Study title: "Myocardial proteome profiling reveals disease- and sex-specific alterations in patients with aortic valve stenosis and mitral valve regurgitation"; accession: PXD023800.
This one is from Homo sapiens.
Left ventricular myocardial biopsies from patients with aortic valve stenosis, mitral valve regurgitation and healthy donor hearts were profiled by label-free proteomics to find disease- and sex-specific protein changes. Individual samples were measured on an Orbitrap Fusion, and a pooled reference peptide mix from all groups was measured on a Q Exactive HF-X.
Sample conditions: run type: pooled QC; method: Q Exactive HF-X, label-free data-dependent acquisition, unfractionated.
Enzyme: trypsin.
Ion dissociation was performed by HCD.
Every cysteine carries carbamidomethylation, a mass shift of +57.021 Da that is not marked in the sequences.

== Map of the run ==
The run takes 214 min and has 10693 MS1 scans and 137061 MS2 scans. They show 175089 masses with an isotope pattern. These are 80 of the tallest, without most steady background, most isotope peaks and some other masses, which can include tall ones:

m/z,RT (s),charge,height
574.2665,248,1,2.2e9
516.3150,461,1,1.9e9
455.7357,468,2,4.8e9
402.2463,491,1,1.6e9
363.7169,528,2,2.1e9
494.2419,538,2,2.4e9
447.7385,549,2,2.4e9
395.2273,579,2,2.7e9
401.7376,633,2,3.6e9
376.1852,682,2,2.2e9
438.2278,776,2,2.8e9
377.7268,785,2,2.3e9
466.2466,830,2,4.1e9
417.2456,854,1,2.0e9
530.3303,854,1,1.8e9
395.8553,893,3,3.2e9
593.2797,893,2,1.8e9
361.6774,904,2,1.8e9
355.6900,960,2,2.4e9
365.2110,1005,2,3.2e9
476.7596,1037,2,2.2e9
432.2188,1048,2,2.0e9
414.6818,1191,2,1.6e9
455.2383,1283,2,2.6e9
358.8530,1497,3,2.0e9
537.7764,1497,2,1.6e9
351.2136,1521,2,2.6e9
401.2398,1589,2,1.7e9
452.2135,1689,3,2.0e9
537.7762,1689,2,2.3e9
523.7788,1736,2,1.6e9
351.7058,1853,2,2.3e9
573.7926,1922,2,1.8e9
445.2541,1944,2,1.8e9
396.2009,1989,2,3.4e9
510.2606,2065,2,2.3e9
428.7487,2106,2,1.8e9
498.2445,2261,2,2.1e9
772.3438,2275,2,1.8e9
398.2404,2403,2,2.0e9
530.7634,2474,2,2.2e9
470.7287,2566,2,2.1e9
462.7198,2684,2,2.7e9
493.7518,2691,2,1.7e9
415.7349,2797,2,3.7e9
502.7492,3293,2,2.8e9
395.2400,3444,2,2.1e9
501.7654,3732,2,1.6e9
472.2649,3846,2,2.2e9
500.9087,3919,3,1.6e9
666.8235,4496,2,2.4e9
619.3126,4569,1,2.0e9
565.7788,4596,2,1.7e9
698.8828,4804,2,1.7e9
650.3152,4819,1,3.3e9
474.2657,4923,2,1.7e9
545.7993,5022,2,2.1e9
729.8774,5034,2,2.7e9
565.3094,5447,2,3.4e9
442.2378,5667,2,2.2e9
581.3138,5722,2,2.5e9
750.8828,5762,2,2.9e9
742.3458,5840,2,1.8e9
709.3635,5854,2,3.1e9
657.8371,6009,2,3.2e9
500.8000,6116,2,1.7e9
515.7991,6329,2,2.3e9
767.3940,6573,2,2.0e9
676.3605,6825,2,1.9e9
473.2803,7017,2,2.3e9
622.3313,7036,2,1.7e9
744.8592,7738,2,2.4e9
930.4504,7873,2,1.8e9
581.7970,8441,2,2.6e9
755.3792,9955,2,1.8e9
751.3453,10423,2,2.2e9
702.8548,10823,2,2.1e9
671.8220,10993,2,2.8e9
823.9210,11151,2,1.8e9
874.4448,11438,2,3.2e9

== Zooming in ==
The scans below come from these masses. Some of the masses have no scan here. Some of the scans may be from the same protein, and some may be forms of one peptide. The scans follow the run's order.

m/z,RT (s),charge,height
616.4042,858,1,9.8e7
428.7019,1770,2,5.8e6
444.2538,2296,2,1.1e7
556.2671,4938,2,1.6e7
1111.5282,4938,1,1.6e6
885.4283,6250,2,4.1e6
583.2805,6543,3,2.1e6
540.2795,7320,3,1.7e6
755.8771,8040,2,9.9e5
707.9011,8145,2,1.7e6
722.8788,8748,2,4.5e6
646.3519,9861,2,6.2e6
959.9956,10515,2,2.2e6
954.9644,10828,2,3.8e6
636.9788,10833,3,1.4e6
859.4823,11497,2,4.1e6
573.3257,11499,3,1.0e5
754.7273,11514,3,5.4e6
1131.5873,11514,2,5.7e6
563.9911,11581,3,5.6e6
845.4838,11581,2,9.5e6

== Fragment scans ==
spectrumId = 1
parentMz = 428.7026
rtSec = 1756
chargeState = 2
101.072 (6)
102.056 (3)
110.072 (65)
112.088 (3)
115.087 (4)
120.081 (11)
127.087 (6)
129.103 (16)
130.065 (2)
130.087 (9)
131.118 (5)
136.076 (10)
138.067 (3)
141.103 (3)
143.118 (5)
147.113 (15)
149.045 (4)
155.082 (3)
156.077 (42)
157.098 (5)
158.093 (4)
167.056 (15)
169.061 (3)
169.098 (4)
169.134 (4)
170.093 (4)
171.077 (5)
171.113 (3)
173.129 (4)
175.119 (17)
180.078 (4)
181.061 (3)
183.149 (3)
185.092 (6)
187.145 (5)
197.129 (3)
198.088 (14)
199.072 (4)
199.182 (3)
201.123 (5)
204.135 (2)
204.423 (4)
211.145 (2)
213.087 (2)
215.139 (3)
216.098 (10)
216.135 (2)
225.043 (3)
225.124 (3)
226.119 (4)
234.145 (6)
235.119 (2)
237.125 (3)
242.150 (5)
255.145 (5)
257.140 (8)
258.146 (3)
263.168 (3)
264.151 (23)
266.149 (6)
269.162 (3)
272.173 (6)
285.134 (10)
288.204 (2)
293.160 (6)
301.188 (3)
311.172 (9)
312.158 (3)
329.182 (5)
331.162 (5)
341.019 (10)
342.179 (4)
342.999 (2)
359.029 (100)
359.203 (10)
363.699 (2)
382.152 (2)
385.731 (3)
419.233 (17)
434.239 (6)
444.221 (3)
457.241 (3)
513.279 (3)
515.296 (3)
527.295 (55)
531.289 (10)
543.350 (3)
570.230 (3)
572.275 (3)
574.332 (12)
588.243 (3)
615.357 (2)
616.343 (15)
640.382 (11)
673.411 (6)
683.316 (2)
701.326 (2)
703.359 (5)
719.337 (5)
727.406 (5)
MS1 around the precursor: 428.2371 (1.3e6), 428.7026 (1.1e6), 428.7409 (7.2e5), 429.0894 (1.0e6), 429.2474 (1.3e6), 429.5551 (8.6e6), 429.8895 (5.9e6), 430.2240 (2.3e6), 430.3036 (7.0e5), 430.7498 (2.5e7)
Rank 1: HFDTSLH - 0.65
Protein: Titin (TTN, Q8WZ42), if the peptide is right
Fragment assignments: 156.077 y(1), 269.162 y(2), 457.241 y(4), 572.275 y(5), 719.337 y(6), 285.134 b(2), 588.243 b(5), 701.326 b(6), 138.067 y(1)-H2O, 382.152 b(3)-H2O, 570.230 b(5)-H2O, 683.316 b(6)-H2O, 257.140 a(2), 110.072 Imm-H, 120.081 Imm-F

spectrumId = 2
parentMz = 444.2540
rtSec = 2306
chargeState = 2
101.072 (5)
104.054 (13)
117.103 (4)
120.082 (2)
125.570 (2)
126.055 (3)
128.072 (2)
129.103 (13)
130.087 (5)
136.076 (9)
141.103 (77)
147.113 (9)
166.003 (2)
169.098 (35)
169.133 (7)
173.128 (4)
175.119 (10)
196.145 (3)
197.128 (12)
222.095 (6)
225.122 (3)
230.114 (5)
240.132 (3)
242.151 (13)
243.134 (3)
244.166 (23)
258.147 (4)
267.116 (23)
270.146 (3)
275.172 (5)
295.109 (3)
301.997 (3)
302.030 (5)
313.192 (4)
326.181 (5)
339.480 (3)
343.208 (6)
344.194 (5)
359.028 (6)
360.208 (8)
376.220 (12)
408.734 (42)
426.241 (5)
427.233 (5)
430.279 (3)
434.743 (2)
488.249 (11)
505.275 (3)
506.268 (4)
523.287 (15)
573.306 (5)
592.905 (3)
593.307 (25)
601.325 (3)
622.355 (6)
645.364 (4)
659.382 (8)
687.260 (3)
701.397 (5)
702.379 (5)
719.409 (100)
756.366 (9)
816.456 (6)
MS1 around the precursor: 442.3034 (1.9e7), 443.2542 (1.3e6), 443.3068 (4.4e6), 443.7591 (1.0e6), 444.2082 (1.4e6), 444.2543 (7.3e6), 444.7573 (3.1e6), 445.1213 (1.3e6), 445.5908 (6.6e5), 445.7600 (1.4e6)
Rank 1: APPVFTQK - 0.99
Protein: Titin (TTN, Q8WZ42)
Fragment assignments: 147.113 y(1), 275.172 y(2), 376.220 y(3), 523.287 y(4), 622.355 y(5), 719.409 y(6), 360.208 y(6) 2+, 816.456 y(7), 408.734 y(7) 2+, 169.098 b(2), 129.103 y(1)-H2O, 130.087 y(1)-NH3, 258.147 y(2)-NH3, 505.275 y(4)-H2O, 701.397 y(6)-H2O, 702.379 y(6)-NH3, 141.103 a(2), 169.133 int PV-CO, 197.128 int PV, 230.114 int TQ, 573.306 int PVFTQ, 101.072 Imm-Q, 120.082 Imm-F

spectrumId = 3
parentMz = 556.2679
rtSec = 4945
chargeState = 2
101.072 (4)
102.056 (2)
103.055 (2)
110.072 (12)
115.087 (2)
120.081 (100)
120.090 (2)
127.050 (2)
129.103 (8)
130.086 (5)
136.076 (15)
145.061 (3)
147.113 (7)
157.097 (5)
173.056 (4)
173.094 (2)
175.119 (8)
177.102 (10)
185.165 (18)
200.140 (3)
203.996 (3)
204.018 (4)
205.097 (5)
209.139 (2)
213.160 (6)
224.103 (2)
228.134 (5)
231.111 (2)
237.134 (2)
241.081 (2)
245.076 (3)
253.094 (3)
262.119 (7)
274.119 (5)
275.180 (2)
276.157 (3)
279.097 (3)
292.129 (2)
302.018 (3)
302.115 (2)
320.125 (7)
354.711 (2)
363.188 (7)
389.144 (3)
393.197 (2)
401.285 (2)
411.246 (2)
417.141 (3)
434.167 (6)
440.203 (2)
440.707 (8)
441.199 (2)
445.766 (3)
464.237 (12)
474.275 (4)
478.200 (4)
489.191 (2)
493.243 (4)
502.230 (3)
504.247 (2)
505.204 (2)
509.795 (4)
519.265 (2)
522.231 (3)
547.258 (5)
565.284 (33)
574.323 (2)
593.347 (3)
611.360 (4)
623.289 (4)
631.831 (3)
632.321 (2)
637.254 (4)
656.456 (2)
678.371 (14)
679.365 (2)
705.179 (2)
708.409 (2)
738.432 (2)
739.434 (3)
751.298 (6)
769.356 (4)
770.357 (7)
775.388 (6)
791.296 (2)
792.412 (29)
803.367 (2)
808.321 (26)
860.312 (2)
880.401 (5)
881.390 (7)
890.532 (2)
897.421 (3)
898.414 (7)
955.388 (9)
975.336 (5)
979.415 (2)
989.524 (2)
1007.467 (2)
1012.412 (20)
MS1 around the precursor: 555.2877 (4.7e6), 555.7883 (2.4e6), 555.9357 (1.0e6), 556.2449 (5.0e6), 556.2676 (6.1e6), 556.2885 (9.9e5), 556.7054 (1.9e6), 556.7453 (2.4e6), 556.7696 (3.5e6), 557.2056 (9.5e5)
Rank 1: DGFNITTSEK - 0.99
Protein: Titin (TTN, Q8WZ42)
Fragment assignments: 147.113 y(1), 276.157 y(2), 363.188 y(3), 464.237 y(4), 565.284 y(5), 678.371 y(6), 792.412 y(7), 173.056 b(2), 320.125 b(3), 434.167 b(4), 547.258 b(5), 129.103 y(1)-H2O, 130.086 y(1)-NH3, 775.388 y(7)-NH3, 302.115 b(3)-H2O, 417.141 b(4)-NH3, 145.061 a(2), 292.129 a(3), 177.102 int GF-CO, 200.140 int NI-CO, 205.097 int GF, 228.134 int NI, 262.119 int FN, 102.056 Imm-E, 120.081 Imm-F

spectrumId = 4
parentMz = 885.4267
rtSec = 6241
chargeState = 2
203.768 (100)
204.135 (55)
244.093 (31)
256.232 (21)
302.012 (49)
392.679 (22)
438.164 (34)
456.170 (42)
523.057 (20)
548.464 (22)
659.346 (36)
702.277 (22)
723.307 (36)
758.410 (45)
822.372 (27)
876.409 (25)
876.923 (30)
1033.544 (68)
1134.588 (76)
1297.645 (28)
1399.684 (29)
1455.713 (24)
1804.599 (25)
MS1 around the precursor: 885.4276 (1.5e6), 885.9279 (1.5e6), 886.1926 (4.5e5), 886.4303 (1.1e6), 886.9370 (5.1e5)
Rank 1: QDAGTYTFQVQNNVGK - 0.99
Protein: Titin (TTN, Q8WZ42)
Fragment assignments: 204.135 y(2), 659.346 y(6), 758.410 y(7), 1033.544 y(9), 1134.588 y(10), 1297.645 y(11), 1455.713 y(13), 244.093 b(2), 456.170 b(5)-NH3, 876.409 precursor-H2O 2+, 876.923 precursor-NH3 2+

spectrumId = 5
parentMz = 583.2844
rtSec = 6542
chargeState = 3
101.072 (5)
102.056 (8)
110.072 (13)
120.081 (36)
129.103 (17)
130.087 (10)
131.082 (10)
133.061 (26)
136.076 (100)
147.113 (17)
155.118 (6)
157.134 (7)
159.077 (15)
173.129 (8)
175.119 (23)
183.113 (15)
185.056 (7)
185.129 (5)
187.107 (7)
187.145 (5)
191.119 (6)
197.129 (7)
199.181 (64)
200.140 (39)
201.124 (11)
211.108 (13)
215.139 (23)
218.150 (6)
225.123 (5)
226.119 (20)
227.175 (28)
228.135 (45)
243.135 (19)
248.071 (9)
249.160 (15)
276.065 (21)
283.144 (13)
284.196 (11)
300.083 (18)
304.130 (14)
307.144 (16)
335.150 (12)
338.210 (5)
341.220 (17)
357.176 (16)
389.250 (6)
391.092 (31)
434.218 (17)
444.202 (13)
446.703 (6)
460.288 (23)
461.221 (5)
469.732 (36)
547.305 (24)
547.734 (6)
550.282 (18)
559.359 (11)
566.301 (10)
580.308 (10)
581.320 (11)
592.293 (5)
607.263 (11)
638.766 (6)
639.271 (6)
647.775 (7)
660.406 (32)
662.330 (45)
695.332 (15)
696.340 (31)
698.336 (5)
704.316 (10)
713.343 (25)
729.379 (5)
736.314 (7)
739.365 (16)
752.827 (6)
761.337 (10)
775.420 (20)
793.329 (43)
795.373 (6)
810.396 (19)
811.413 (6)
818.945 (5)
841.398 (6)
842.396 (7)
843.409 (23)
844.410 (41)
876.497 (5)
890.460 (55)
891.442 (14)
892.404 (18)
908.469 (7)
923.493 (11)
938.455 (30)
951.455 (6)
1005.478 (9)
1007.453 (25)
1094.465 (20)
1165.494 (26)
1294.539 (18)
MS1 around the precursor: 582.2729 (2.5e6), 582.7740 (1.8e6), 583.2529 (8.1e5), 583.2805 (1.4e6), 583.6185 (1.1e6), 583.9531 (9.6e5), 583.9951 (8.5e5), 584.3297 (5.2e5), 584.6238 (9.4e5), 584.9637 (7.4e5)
Rank 1: ILNLEASDVGEYHCK - 0.99
Protein: Titin (TTN, Q8WZ42)
Fragment assignments: 147.113 y(1), 307.144 y(2), 444.202 y(3), 607.263 y(4), 736.314 y(5), 793.329 y(6), 892.404 y(7), 446.703 y(7) 2+, 1094.465 y(9), 547.734 y(9) 2+, 1165.494 y(10), 1294.539 y(11), 647.775 y(11) 2+, 704.316 y(12) 2+, 761.337 y(13) 2+, 227.175 b(2), 341.220 b(3), 129.103 y(1)-H2O, 130.087 y(1)-NH3, 638.766 y(11)-H2O 2+, 752.827 y(13)-NH3 2+, 199.181 a(2), 357.176 int NLE, 102.056 Imm-E, 110.072 Imm-H, 136.076 Imm-Y, 639.271 y(11)-H2O 2+ isotope

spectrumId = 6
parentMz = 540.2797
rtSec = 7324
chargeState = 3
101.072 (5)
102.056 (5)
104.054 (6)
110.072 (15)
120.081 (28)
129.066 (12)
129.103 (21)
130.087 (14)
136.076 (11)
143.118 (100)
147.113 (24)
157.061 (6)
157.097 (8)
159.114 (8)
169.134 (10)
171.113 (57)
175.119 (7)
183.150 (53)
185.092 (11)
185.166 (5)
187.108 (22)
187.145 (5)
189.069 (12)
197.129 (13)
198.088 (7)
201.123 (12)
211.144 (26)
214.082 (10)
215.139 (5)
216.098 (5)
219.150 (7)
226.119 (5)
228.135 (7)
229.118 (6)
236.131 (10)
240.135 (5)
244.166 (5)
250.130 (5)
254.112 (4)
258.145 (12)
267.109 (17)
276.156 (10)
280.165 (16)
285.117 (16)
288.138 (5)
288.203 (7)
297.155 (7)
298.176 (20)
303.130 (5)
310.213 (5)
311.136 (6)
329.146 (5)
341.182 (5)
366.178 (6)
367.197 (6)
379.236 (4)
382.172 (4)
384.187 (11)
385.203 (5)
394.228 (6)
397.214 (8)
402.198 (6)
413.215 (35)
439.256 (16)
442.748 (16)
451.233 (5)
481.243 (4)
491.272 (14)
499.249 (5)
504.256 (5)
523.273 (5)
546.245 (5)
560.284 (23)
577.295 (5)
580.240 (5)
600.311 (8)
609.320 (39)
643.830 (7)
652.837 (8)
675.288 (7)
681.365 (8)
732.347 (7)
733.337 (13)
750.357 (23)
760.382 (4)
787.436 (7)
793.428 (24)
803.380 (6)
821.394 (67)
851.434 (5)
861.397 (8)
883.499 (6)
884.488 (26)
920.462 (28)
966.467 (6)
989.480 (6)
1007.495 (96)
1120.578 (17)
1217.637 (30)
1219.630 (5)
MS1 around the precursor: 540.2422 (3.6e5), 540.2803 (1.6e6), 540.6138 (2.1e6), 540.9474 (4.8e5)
Rank 1: VAGSSPISVAW[Trp->Kynurenin]FHEK - 0.90
Protein: Titin (TTN, Q8WZ42)
Fragment assignments: 147.113 y(1), 276.156 y(2), 413.215 y(3), 560.284 y(4), 750.357 y(5), 821.394 y(6), 920.462 y(7), 1007.495 y(8), 504.256 y(8) 2+, 1120.578 y(9), 1217.637 y(10), 609.320 y(10) 2+, 652.837 y(11) 2+, 760.382 y(14) 2+, 171.113 b(2), 228.135 b(3), 402.198 b(5), 499.249 b(6), 129.103 y(1)-H2O, 130.087 y(1)-NH3, 258.145 y(2)-H2O, 732.347 y(5)-H2O, 733.337 y(5)-NH3, 803.380 y(6)-H2O, 989.480 y(8)-H2O, 600.311 y(10)-H2O 2+, 643.830 y(11)-H2O 2+, 297.155 b(4)-H2O, 384.187 b(5)-H2O, 481.243 b(6)-H2O, 143.118 a(2), 101.072 int AG-CO, 129.066 int AG, 157.097 int SP-CO, 159.114 int SV-CO, 183.150 int PI-CO, 185.092 int SP, 187.108 int SV, 198.088 int AGS-H2O, 201.123 int IS, 211.144 int PI, 216.098 int AGS, 267.109 int HE, 280.165 int SPI-H2O, 298.176 int SPI, 303.130 int AGSS, 329.146 int GSSP, 546.245 int AW[Trp->Kynurenin]FH, 102.056 Imm-E, 110.072 Imm-H, 120.081 Imm-F

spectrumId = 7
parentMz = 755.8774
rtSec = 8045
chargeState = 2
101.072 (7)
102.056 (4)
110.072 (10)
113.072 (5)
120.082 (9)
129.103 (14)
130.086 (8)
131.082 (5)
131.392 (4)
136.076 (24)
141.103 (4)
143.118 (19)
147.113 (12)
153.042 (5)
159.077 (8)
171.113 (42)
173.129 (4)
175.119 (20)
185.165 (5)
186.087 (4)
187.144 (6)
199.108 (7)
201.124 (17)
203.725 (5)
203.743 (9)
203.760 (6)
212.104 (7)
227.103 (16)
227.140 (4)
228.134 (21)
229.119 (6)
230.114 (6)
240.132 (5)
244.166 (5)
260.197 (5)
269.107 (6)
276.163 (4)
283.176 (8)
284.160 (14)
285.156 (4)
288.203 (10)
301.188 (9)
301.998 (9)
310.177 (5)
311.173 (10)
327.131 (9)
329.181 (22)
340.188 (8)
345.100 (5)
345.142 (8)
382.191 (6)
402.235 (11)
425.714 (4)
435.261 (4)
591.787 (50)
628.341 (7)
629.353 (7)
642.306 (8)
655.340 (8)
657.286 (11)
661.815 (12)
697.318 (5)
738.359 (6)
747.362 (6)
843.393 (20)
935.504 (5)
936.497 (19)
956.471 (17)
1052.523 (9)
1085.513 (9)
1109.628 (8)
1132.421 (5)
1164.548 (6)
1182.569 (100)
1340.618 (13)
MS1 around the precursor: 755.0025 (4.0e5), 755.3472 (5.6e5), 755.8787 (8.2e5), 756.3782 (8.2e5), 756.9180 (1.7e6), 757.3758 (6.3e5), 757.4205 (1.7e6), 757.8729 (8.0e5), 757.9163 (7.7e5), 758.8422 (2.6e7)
Rank 1: VAGTPELSVEW[Dioxidation]YK - 0.85
Protein: Titin (TTN, Q8WZ42)
Fragment assignments: 147.113 y(1), 310.177 y(2), 657.286 y(4), 843.393 y(6), 956.471 y(7), 1085.513 y(8), 1182.569 y(9), 591.787 y(9) 2+, 642.306 y(10) 2+, 1340.618 y(11), 171.113 b(2), 228.134 b(3), 329.181 b(4), 129.103 y(1)-H2O, 130.086 y(1)-NH3, 1164.548 y(9)-H2O, 661.815 y(11)-H2O 2+, 311.173 b(4)-H2O, 143.118 a(2), 301.188 a(4), 747.362 precursor-NH3 2+, 131.082 int GT-CO, 159.077 int GT, 173.129 int LS-CO, 199.108 int TP, 201.124 int LS, 212.104 int AGT-H2O, 227.103 int PE, 229.119 int VE, 230.114 int AGT, 340.188 int PEL, 102.056 Imm-E, 136.076 Imm-Y

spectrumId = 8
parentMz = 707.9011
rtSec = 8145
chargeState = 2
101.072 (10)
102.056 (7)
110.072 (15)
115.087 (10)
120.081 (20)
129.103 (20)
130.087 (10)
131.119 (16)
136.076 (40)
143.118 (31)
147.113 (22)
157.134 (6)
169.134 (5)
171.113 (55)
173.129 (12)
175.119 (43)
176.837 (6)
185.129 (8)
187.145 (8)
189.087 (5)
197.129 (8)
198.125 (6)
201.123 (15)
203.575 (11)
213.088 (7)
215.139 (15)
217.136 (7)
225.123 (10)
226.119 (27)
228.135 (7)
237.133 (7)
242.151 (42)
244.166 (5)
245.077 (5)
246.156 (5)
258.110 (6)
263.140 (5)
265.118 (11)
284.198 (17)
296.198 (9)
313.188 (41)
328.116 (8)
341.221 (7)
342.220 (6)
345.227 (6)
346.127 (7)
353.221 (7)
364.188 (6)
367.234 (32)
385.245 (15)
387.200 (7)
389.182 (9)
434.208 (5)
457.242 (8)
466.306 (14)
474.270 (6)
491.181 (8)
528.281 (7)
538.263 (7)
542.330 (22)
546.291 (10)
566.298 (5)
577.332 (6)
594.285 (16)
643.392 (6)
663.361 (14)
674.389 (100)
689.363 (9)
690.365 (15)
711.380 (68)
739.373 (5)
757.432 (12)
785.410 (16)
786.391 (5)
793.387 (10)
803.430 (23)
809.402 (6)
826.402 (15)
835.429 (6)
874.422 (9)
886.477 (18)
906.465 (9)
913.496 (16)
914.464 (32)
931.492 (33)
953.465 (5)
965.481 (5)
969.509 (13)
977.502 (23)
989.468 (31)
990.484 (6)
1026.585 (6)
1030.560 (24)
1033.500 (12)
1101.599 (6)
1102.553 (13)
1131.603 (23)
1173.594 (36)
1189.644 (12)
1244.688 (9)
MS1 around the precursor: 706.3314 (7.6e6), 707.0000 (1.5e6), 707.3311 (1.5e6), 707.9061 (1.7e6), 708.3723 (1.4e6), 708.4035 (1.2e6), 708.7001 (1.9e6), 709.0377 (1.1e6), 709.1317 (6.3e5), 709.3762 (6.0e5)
Rank 1: AVLTVQEPPSFVK - 0.99
Protein: Titin (TTN, Q8WZ42)
Fragment assignments: 147.113 y(1), 577.332 y(5), 674.389 y(6), 803.430 y(7), 931.492 y(8), 1030.560 y(9), 1131.603 y(10), 1244.688 y(11), 171.113 b(2), 284.198 b(3), 385.245 b(4), 129.103 y(1)-H2O, 130.087 y(1)-NH3, 914.464 y(8)-NH3, 457.242 y(8)-H2O 2+, 367.234 b(4)-H2O, 466.306 b(5)-H2O, 143.118 a(2), 528.281 int PPSFV, 101.072 Imm-Q, 102.056 Imm-E, 120.081 Imm-F
Probably mixed in: LQALYDPINPDR, charge 2, m/z 707.87; its peaks: 175.119 y(1), 242.151 b(2), 313.188 b(3), 387.200 y(3), 711.380 y(6), 826.402 y(7), 989.468 y(8), 1102.553 y(9), 1173.594 y(10)

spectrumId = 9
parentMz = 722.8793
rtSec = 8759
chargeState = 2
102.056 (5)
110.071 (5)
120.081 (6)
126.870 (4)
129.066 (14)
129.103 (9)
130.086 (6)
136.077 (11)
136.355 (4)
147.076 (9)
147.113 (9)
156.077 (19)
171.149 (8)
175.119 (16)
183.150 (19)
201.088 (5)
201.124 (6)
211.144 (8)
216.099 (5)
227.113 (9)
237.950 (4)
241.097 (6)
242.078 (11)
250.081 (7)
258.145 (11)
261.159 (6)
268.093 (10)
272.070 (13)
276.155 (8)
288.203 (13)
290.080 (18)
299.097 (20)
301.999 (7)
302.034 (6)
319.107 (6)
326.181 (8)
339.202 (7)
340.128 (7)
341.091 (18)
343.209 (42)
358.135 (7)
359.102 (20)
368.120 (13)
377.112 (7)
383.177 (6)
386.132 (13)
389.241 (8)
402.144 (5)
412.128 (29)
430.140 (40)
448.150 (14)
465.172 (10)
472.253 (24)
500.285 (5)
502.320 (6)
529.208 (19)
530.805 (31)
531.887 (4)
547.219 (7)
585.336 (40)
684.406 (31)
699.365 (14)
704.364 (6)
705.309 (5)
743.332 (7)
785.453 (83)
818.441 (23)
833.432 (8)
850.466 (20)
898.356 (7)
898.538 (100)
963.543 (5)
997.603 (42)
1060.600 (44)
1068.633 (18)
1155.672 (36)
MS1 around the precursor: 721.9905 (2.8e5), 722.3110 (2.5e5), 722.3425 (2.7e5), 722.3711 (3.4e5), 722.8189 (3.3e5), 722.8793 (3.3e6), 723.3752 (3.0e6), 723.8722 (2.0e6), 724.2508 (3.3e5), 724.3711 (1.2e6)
Rank 1: ECSAVLTVLEPAR - 0.99
Protein: Titin (TTN, Q8WZ42)
Fragment assignments: 175.119 y(1), 343.209 y(3), 472.253 y(4), 585.336 y(5), 684.406 y(6), 785.453 y(7), 898.538 y(8), 997.603 y(9), 1068.633 y(10), 1155.672 y(11), 290.080 b(2), 377.112 b(3), 448.150 b(4), 547.219 b(5), 326.181 y(3)-NH3, 272.070 b(2)-H2O, 359.102 b(3)-H2O, 430.140 b(4)-H2O, 529.208 b(5)-H2O, 743.332 b(7)-H2O, 102.056 a(1), 201.124 int TV, 258.145 int SAV, 319.107 int CSA

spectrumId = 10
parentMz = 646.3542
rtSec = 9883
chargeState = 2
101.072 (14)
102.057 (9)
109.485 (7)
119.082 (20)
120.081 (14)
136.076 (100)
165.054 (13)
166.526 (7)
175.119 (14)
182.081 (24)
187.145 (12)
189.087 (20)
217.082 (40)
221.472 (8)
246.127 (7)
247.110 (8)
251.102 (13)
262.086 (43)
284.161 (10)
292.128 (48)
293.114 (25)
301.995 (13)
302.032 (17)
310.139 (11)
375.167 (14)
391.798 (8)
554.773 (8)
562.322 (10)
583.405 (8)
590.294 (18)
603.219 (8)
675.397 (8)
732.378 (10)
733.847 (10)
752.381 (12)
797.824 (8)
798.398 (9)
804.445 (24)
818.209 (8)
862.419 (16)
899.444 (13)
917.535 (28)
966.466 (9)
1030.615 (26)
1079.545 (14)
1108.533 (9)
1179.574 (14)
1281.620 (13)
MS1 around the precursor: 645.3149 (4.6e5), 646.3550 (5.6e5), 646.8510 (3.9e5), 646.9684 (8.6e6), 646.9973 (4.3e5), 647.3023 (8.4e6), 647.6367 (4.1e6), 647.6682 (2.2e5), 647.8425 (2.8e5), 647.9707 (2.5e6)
Rank 1: TCILEILNSTK - 0.90
Protein: Titin (TTN, Q8WZ42)
Fragment assignments: 562.322 y(5), 675.397 y(6), 804.445 y(7), 917.535 y(8), 1030.615 y(9), 262.086 b(2), 375.167 b(3), 102.057 Imm-E

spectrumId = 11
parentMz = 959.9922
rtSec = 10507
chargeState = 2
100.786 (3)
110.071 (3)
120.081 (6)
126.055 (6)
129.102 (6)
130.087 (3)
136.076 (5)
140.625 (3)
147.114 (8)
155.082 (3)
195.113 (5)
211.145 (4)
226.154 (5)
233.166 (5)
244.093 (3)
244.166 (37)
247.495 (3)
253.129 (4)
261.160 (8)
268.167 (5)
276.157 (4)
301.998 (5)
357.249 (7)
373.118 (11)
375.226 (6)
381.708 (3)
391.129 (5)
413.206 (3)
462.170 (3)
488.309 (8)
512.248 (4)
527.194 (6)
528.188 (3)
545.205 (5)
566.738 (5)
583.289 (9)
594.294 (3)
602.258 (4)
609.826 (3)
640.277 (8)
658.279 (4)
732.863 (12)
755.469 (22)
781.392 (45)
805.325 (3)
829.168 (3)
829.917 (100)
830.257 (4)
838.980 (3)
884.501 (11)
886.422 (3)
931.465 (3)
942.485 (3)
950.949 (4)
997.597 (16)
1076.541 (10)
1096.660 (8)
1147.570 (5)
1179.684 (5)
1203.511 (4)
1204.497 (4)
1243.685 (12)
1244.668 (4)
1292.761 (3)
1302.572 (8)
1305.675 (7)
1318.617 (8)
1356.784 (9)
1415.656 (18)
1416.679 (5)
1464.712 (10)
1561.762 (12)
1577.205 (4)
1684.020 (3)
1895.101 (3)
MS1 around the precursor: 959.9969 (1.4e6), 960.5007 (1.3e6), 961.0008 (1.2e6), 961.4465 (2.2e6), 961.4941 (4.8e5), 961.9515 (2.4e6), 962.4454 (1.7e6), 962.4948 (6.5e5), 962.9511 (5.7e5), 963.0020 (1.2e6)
Rank 1: ENM[Oxidation]ATLM[Oxidation]VLEPAVIVEK - 0.90
Protein: Titin (TTN, Q8WZ42)
Fragment assignments: 147.114 y(1), 276.157 y(2), 375.226 y(3), 488.309 y(4), 755.469 y(7), 884.501 y(8), 997.597 y(9), 1096.660 y(10), 1243.685 y(11), 1356.784 y(12), 244.093 b(2), 391.129 b(3), 462.170 b(4), 129.102 y(1)-H2O, 130.087 y(1)-NH3, 373.118 b(3)-H2O, 545.205 b(5)-H2O, 658.279 b(6)-H2O, 805.325 b(7)-H2O, 268.167 int PAV

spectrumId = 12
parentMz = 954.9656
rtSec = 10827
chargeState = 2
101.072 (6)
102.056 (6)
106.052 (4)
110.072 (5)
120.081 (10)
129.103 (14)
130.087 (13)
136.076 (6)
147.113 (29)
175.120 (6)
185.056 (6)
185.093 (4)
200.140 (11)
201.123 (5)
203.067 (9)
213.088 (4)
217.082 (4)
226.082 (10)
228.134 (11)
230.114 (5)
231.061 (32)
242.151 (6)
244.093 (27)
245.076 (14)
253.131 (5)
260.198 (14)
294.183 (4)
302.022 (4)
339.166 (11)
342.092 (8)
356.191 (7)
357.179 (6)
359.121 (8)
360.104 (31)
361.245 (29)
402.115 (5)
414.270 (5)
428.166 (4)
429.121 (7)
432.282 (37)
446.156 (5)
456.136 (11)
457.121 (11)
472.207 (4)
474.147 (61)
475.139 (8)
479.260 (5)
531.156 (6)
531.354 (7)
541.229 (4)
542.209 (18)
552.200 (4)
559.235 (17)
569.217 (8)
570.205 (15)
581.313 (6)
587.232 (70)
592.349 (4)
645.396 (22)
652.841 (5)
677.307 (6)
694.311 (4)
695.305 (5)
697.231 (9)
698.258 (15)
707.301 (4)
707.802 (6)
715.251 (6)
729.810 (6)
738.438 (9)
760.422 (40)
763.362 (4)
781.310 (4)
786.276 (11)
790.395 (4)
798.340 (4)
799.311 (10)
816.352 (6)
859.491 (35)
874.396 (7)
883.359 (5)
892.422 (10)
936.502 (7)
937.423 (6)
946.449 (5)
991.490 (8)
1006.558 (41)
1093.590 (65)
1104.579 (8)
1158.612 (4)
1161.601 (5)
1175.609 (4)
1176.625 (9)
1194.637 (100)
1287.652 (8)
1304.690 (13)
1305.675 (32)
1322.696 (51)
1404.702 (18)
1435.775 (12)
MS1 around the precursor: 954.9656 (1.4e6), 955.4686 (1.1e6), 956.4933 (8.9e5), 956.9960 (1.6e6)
Rank 1: DDENLQTSFVDNVATLK - 0.99
Protein: Titin (TTN, Q8WZ42)
Fragment assignments: 147.113 y(1), 260.198 y(2), 361.245 y(3), 432.282 y(4), 531.354 y(5), 645.396 y(6), 760.422 y(7), 859.491 y(8), 1006.558 y(9), 1093.590 y(10), 1194.637 y(11), 1322.696 y(12), 1435.775 y(13), 231.061 b(2), 360.104 b(3), 474.147 b(4), 587.232 b(5), 129.103 y(1)-H2O, 130.087 y(1)-NH3, 414.270 y(4)-H2O, 1176.625 y(11)-H2O, 1304.690 y(12)-H2O, 1305.675 y(12)-NH3, 652.841 y(12)-H2O 2+, 342.092 b(3)-H2O, 456.136 b(4)-H2O, 457.121 b(4)-NH3, 569.217 b(5)-H2O, 570.205 b(5)-NH3, 698.258 b(6)-NH3, 799.311 b(7)-NH3, 203.067 a(2), 446.156 a(4), 559.235 a(5), 946.449 precursor-NH3 2+, 200.140 int NL-CO, 217.082 int DE-CO, 226.082 int EN-H2O, 228.134 int NL, 230.114 int QT, 242.151 int LQ, 244.093 int EN, 245.076 int DE, 339.166 int ENL-H2O, 356.191 int NLQ, 357.179 int ENL, 359.121 int DEN, 472.207 int DENL, 101.072 Imm-Q, 102.056 Imm-E, 120.081 Imm-F

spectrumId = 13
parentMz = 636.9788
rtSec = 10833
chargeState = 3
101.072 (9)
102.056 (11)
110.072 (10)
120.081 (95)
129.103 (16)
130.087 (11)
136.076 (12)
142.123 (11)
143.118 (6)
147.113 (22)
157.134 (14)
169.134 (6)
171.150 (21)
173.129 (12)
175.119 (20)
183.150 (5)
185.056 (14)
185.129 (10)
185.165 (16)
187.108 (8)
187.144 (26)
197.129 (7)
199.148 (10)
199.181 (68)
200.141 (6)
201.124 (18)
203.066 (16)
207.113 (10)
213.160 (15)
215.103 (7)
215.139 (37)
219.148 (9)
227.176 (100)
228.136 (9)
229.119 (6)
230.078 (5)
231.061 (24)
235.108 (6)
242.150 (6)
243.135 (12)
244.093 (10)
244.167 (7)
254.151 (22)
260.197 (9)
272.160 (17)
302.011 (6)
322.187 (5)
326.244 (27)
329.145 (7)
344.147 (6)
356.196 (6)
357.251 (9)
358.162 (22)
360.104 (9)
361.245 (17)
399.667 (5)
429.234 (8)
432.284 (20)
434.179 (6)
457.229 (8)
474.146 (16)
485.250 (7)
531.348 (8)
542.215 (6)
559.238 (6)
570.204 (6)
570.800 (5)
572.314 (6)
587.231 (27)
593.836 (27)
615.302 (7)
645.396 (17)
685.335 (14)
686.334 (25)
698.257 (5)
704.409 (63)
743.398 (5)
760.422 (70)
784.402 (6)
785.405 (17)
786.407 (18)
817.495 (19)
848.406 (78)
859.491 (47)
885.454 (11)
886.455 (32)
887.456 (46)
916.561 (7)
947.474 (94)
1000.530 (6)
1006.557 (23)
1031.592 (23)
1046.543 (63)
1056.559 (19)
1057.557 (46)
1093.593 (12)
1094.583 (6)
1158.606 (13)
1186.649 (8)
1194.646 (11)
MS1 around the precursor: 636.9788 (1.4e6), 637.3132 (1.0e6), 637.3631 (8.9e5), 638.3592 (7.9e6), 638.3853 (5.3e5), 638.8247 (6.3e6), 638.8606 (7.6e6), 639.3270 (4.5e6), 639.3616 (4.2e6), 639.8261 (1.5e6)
The same neutral mass as scan 12, in a different charge state and at about the same time. Shared peaks include that scan's y(4), y(5), y(6), y(7), y(8), y(9), y(10) and y(11).
Rank 1: DDENLQTSFVDNVATLK - 0.99
Protein: Titin (TTN, Q8WZ42)
Fragment assignments: 147.113 y(1), 260.197 y(2), 361.245 y(3), 432.284 y(4), 531.348 y(5), 645.396 y(6), 760.422 y(7), 859.491 y(8), 1006.557 y(9), 1093.593 y(10), 1194.646 y(11), 231.061 b(2), 360.104 b(3), 474.146 b(4), 587.231 b(5), 129.103 y(1)-H2O, 130.087 y(1)-NH3, 743.398 y(7)-NH3, 570.204 b(5)-NH3, 698.257 b(6)-NH3, 203.066 a(2), 559.238 a(5), 254.151 int VAT-H2O, 272.160 int VAT, 329.145 int VDN, 101.072 Imm-Q, 102.056 Imm-E, 120.081 Imm-F
Probably mixed in: LEDVLPLAFTR, charge 2, m/z 637.36; its peaks: 175.119 y(1), 243.135 b(2), 358.162 b(3), 457.229 b(4), 704.409 y(6), 817.495 y(7), 916.561 y(8), 1031.592 y(9)

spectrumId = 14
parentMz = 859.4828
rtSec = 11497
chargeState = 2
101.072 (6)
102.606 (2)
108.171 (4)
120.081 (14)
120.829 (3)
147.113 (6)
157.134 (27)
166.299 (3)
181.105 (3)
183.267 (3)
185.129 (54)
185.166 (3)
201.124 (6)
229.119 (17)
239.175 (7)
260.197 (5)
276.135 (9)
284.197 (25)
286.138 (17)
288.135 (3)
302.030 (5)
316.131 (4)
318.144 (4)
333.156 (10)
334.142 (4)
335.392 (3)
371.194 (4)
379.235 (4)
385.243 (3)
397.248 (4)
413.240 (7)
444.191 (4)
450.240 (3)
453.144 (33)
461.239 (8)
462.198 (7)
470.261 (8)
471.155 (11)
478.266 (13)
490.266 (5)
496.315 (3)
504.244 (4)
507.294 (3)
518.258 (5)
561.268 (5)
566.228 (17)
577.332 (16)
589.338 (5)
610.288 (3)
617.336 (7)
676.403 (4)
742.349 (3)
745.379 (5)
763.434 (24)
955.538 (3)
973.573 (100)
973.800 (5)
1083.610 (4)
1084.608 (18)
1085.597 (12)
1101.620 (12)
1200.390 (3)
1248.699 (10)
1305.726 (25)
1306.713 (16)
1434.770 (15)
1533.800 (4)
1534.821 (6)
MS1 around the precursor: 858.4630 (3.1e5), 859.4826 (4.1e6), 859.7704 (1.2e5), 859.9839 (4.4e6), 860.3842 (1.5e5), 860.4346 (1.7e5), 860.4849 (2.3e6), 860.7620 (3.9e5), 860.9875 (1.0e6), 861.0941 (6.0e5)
Rank 1: AIVEGFQPISVVW[Dioxidation]LK - 0.90
Protein: Titin (TTN, Q8WZ42)
Fragment assignments: 147.113 y(1), 260.197 y(2), 478.266 y(3), 577.332 y(4), 676.403 y(5), 763.434 y(6), 973.573 y(8), 1248.699 y(10), 1305.726 y(11), 1434.770 y(12), 185.129 b(2), 284.197 b(3), 413.240 b(4), 470.261 b(5), 617.336 b(6), 461.239 y(3)-NH3, 1083.610 y(9)-H2O, 1084.608 y(9)-NH3, 157.134 a(2), 385.243 a(4), 589.338 a(6), 201.124 int IS, 229.119 int VE, 276.135 int FQ, 286.138 int VEG, 316.131 int EGF-H2O, 318.144 int VW[Dioxidation], 333.156 int GFQ, 334.142 int EGF, 397.248 int PISV, 462.198 int EGFQ, 496.315 int PISVV, 504.244 int SVVW[Dioxidation], 101.072 Imm-Q, 120.081 Imm-F

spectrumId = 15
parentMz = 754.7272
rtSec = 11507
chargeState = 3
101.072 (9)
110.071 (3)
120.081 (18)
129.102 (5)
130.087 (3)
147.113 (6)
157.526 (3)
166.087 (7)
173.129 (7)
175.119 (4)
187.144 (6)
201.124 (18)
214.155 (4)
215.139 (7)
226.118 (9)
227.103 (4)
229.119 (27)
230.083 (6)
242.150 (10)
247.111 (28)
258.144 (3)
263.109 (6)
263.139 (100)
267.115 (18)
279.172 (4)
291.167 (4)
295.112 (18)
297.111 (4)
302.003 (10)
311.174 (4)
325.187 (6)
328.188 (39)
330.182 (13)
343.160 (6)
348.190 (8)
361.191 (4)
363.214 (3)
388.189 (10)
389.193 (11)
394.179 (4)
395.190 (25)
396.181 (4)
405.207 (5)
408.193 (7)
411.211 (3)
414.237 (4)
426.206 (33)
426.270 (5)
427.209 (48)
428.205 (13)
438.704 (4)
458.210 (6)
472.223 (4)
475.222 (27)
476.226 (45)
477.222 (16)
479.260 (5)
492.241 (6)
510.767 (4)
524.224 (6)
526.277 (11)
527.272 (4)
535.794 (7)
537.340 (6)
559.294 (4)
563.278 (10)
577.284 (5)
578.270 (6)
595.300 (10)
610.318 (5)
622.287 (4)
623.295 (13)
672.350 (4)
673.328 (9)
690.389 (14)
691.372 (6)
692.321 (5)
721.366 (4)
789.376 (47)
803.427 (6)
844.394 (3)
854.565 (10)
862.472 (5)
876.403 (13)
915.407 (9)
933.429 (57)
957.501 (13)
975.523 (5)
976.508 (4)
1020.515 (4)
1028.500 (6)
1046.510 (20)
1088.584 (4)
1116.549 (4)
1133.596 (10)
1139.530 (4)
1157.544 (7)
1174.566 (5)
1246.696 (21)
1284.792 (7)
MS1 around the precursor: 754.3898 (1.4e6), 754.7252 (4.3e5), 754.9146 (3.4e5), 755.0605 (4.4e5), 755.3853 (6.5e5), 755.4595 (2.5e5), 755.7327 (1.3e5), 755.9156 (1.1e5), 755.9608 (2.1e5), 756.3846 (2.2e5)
Rank 1: ISFIDNIATLQLGSPEASNSGK - 0.99
Protein: Titin (TTN, Q8WZ42)
Fragment assignments: 147.113 y(1), 291.167 y(3), 405.207 y(4), 492.241 y(5), 563.278 y(6), 692.321 y(7), 789.376 y(8), 395.190 y(8) 2+, 876.403 y(9), 438.704 y(9) 2+, 933.429 y(10), 1046.510 y(11), 1174.566 y(12), 201.124 b(2), 348.190 b(3), 803.427 b(7), 975.523 b(9), 1088.584 b(10), 129.102 y(1)-H2O, 130.087 y(1)-NH3, 388.189 y(4)-NH3, 475.222 y(5)-NH3, 915.407 y(10)-H2O, 458.210 y(10)-H2O 2+, 1028.500 y(11)-H2O, 1157.544 y(12)-NH3, 721.366 y(15)-H2O 2+, 330.182 b(3)-H2O, 673.328 b(6)-NH3, 957.501 b(9)-H2O, 173.129 a(2), 258.144 int LGS, 343.160 int IDN, 414.237 int ATLQ, 101.072 Imm-Q, 120.081 Imm-F

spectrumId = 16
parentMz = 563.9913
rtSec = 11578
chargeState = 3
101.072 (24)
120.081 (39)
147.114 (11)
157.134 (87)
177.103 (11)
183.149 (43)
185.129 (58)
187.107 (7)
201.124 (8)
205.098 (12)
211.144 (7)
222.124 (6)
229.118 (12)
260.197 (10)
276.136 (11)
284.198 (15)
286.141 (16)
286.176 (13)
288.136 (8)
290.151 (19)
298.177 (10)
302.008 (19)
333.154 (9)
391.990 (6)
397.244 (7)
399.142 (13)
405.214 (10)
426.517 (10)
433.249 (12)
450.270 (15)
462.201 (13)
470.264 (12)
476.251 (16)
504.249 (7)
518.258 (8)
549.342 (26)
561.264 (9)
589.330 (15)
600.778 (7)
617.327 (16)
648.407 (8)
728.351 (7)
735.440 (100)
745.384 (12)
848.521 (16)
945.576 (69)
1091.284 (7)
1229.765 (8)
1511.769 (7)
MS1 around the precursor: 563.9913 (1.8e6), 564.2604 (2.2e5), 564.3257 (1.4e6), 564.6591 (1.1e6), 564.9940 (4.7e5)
Relative to scan 14, this peptide measures about 28.00 Da lighter. Shared peaks include that scan's b(2), b(3), b(5), b(6), y(1) and y(2). Shifted by that mass: scan 14's y(3) to 450.270, y(4) to 549.342, y(5) to 648.407, y(6) to 735.440, y(8) to 945.576.
Rank 1: AIVEGFQPISVVW[Trp->Kynurenin]LK - 0.90
Protein: Titin (TTN, Q8WZ42)
Fragment assignments: 147.114 y(1), 260.197 y(2), 450.270 y(3), 549.342 y(4), 648.407 y(5), 735.440 y(6), 848.521 y(7), 945.576 y(8), 185.129 b(2), 284.198 b(3), 470.264 b(5), 617.327 b(6), 745.384 b(7), 433.249 y(3)-NH3, 728.351 b(7)-NH3, 157.134 a(2), 177.103 int GF-CO, 183.149 int PI-CO, 187.107 int SV, 201.124 int IS, 205.098 int GF, 211.144 int PI, 229.118 int VE, 276.136 int FQ, 286.141 int VEG, 286.176 int SVV, 290.151 int VW[Trp->Kynurenin], 298.177 int PIS, 333.154 int GFQ, 397.244 int PISV, 462.201 int EGFQ, 476.251 int SVVW[Trp->Kynurenin], 101.072 Imm-Q, 120.081 Imm-F

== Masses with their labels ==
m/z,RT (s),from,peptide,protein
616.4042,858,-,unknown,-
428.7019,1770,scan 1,HFDTSLH (uncertain),"TTN, if the peptide is right"
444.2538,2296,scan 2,APPVFTQK,TTN
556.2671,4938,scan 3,DGFNITTSEK,TTN
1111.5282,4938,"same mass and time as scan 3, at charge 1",DGFNITTSEK,TTN
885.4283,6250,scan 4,QDAGTYTFQVQNNVGK,TTN
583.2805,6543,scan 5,ILNLEASDVGEYHCK,TTN
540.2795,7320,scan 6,VAGSSPISVAW[Trp->Kynurenin]FHEK,TTN
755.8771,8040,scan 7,VAGTPELSVEW[Dioxidation]YK,TTN
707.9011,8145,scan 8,AVLTVQEPPSFVK,TTN
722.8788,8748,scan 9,ECSAVLTVLEPAR,TTN
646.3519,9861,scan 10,TCILEILNSTK,TTN
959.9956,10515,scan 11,ENM[Oxidation]ATLM[Oxidation]VLEPAVIVEK,TTN
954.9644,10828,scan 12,DDENLQTSFVDNVATLK,TTN
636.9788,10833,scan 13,DDENLQTSFVDNVATLK,TTN
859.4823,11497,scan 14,AIVEGFQPISVVW[Dioxidation]LK,TTN
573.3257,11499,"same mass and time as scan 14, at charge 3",AIVEGFQPISVVW[Dioxidation]LK,TTN
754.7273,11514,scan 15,ISFIDNIATLQLGSPEASNSGK,TTN
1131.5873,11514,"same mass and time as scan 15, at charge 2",ISFIDNIATLQLGSPEASNSGK,TTN
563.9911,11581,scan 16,AIVEGFQPISVVW[Trp->Kynurenin]LK,TTN
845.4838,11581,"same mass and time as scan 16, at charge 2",AIVEGFQPISVVW[Trp->Kynurenin]LK,TTN

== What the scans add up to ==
- Scans 2, 3, 4, 5, 6, 7, 8, 9, 10, 11, 12, 13, 14, 15 and 16: 13 peptides of Titin (TTN, Q8WZ42). These scans cover residues 6620-6636, 6654-6666, 6696-6711, 6750-6764, 6812-6824, 6949-6958, 6967-6977, 7144-7160, 7383-7390, 7444-7458, 7499-7513, 7527-7548 and 7561-7573 of its 34350 residues. Scan 1 may belong here too.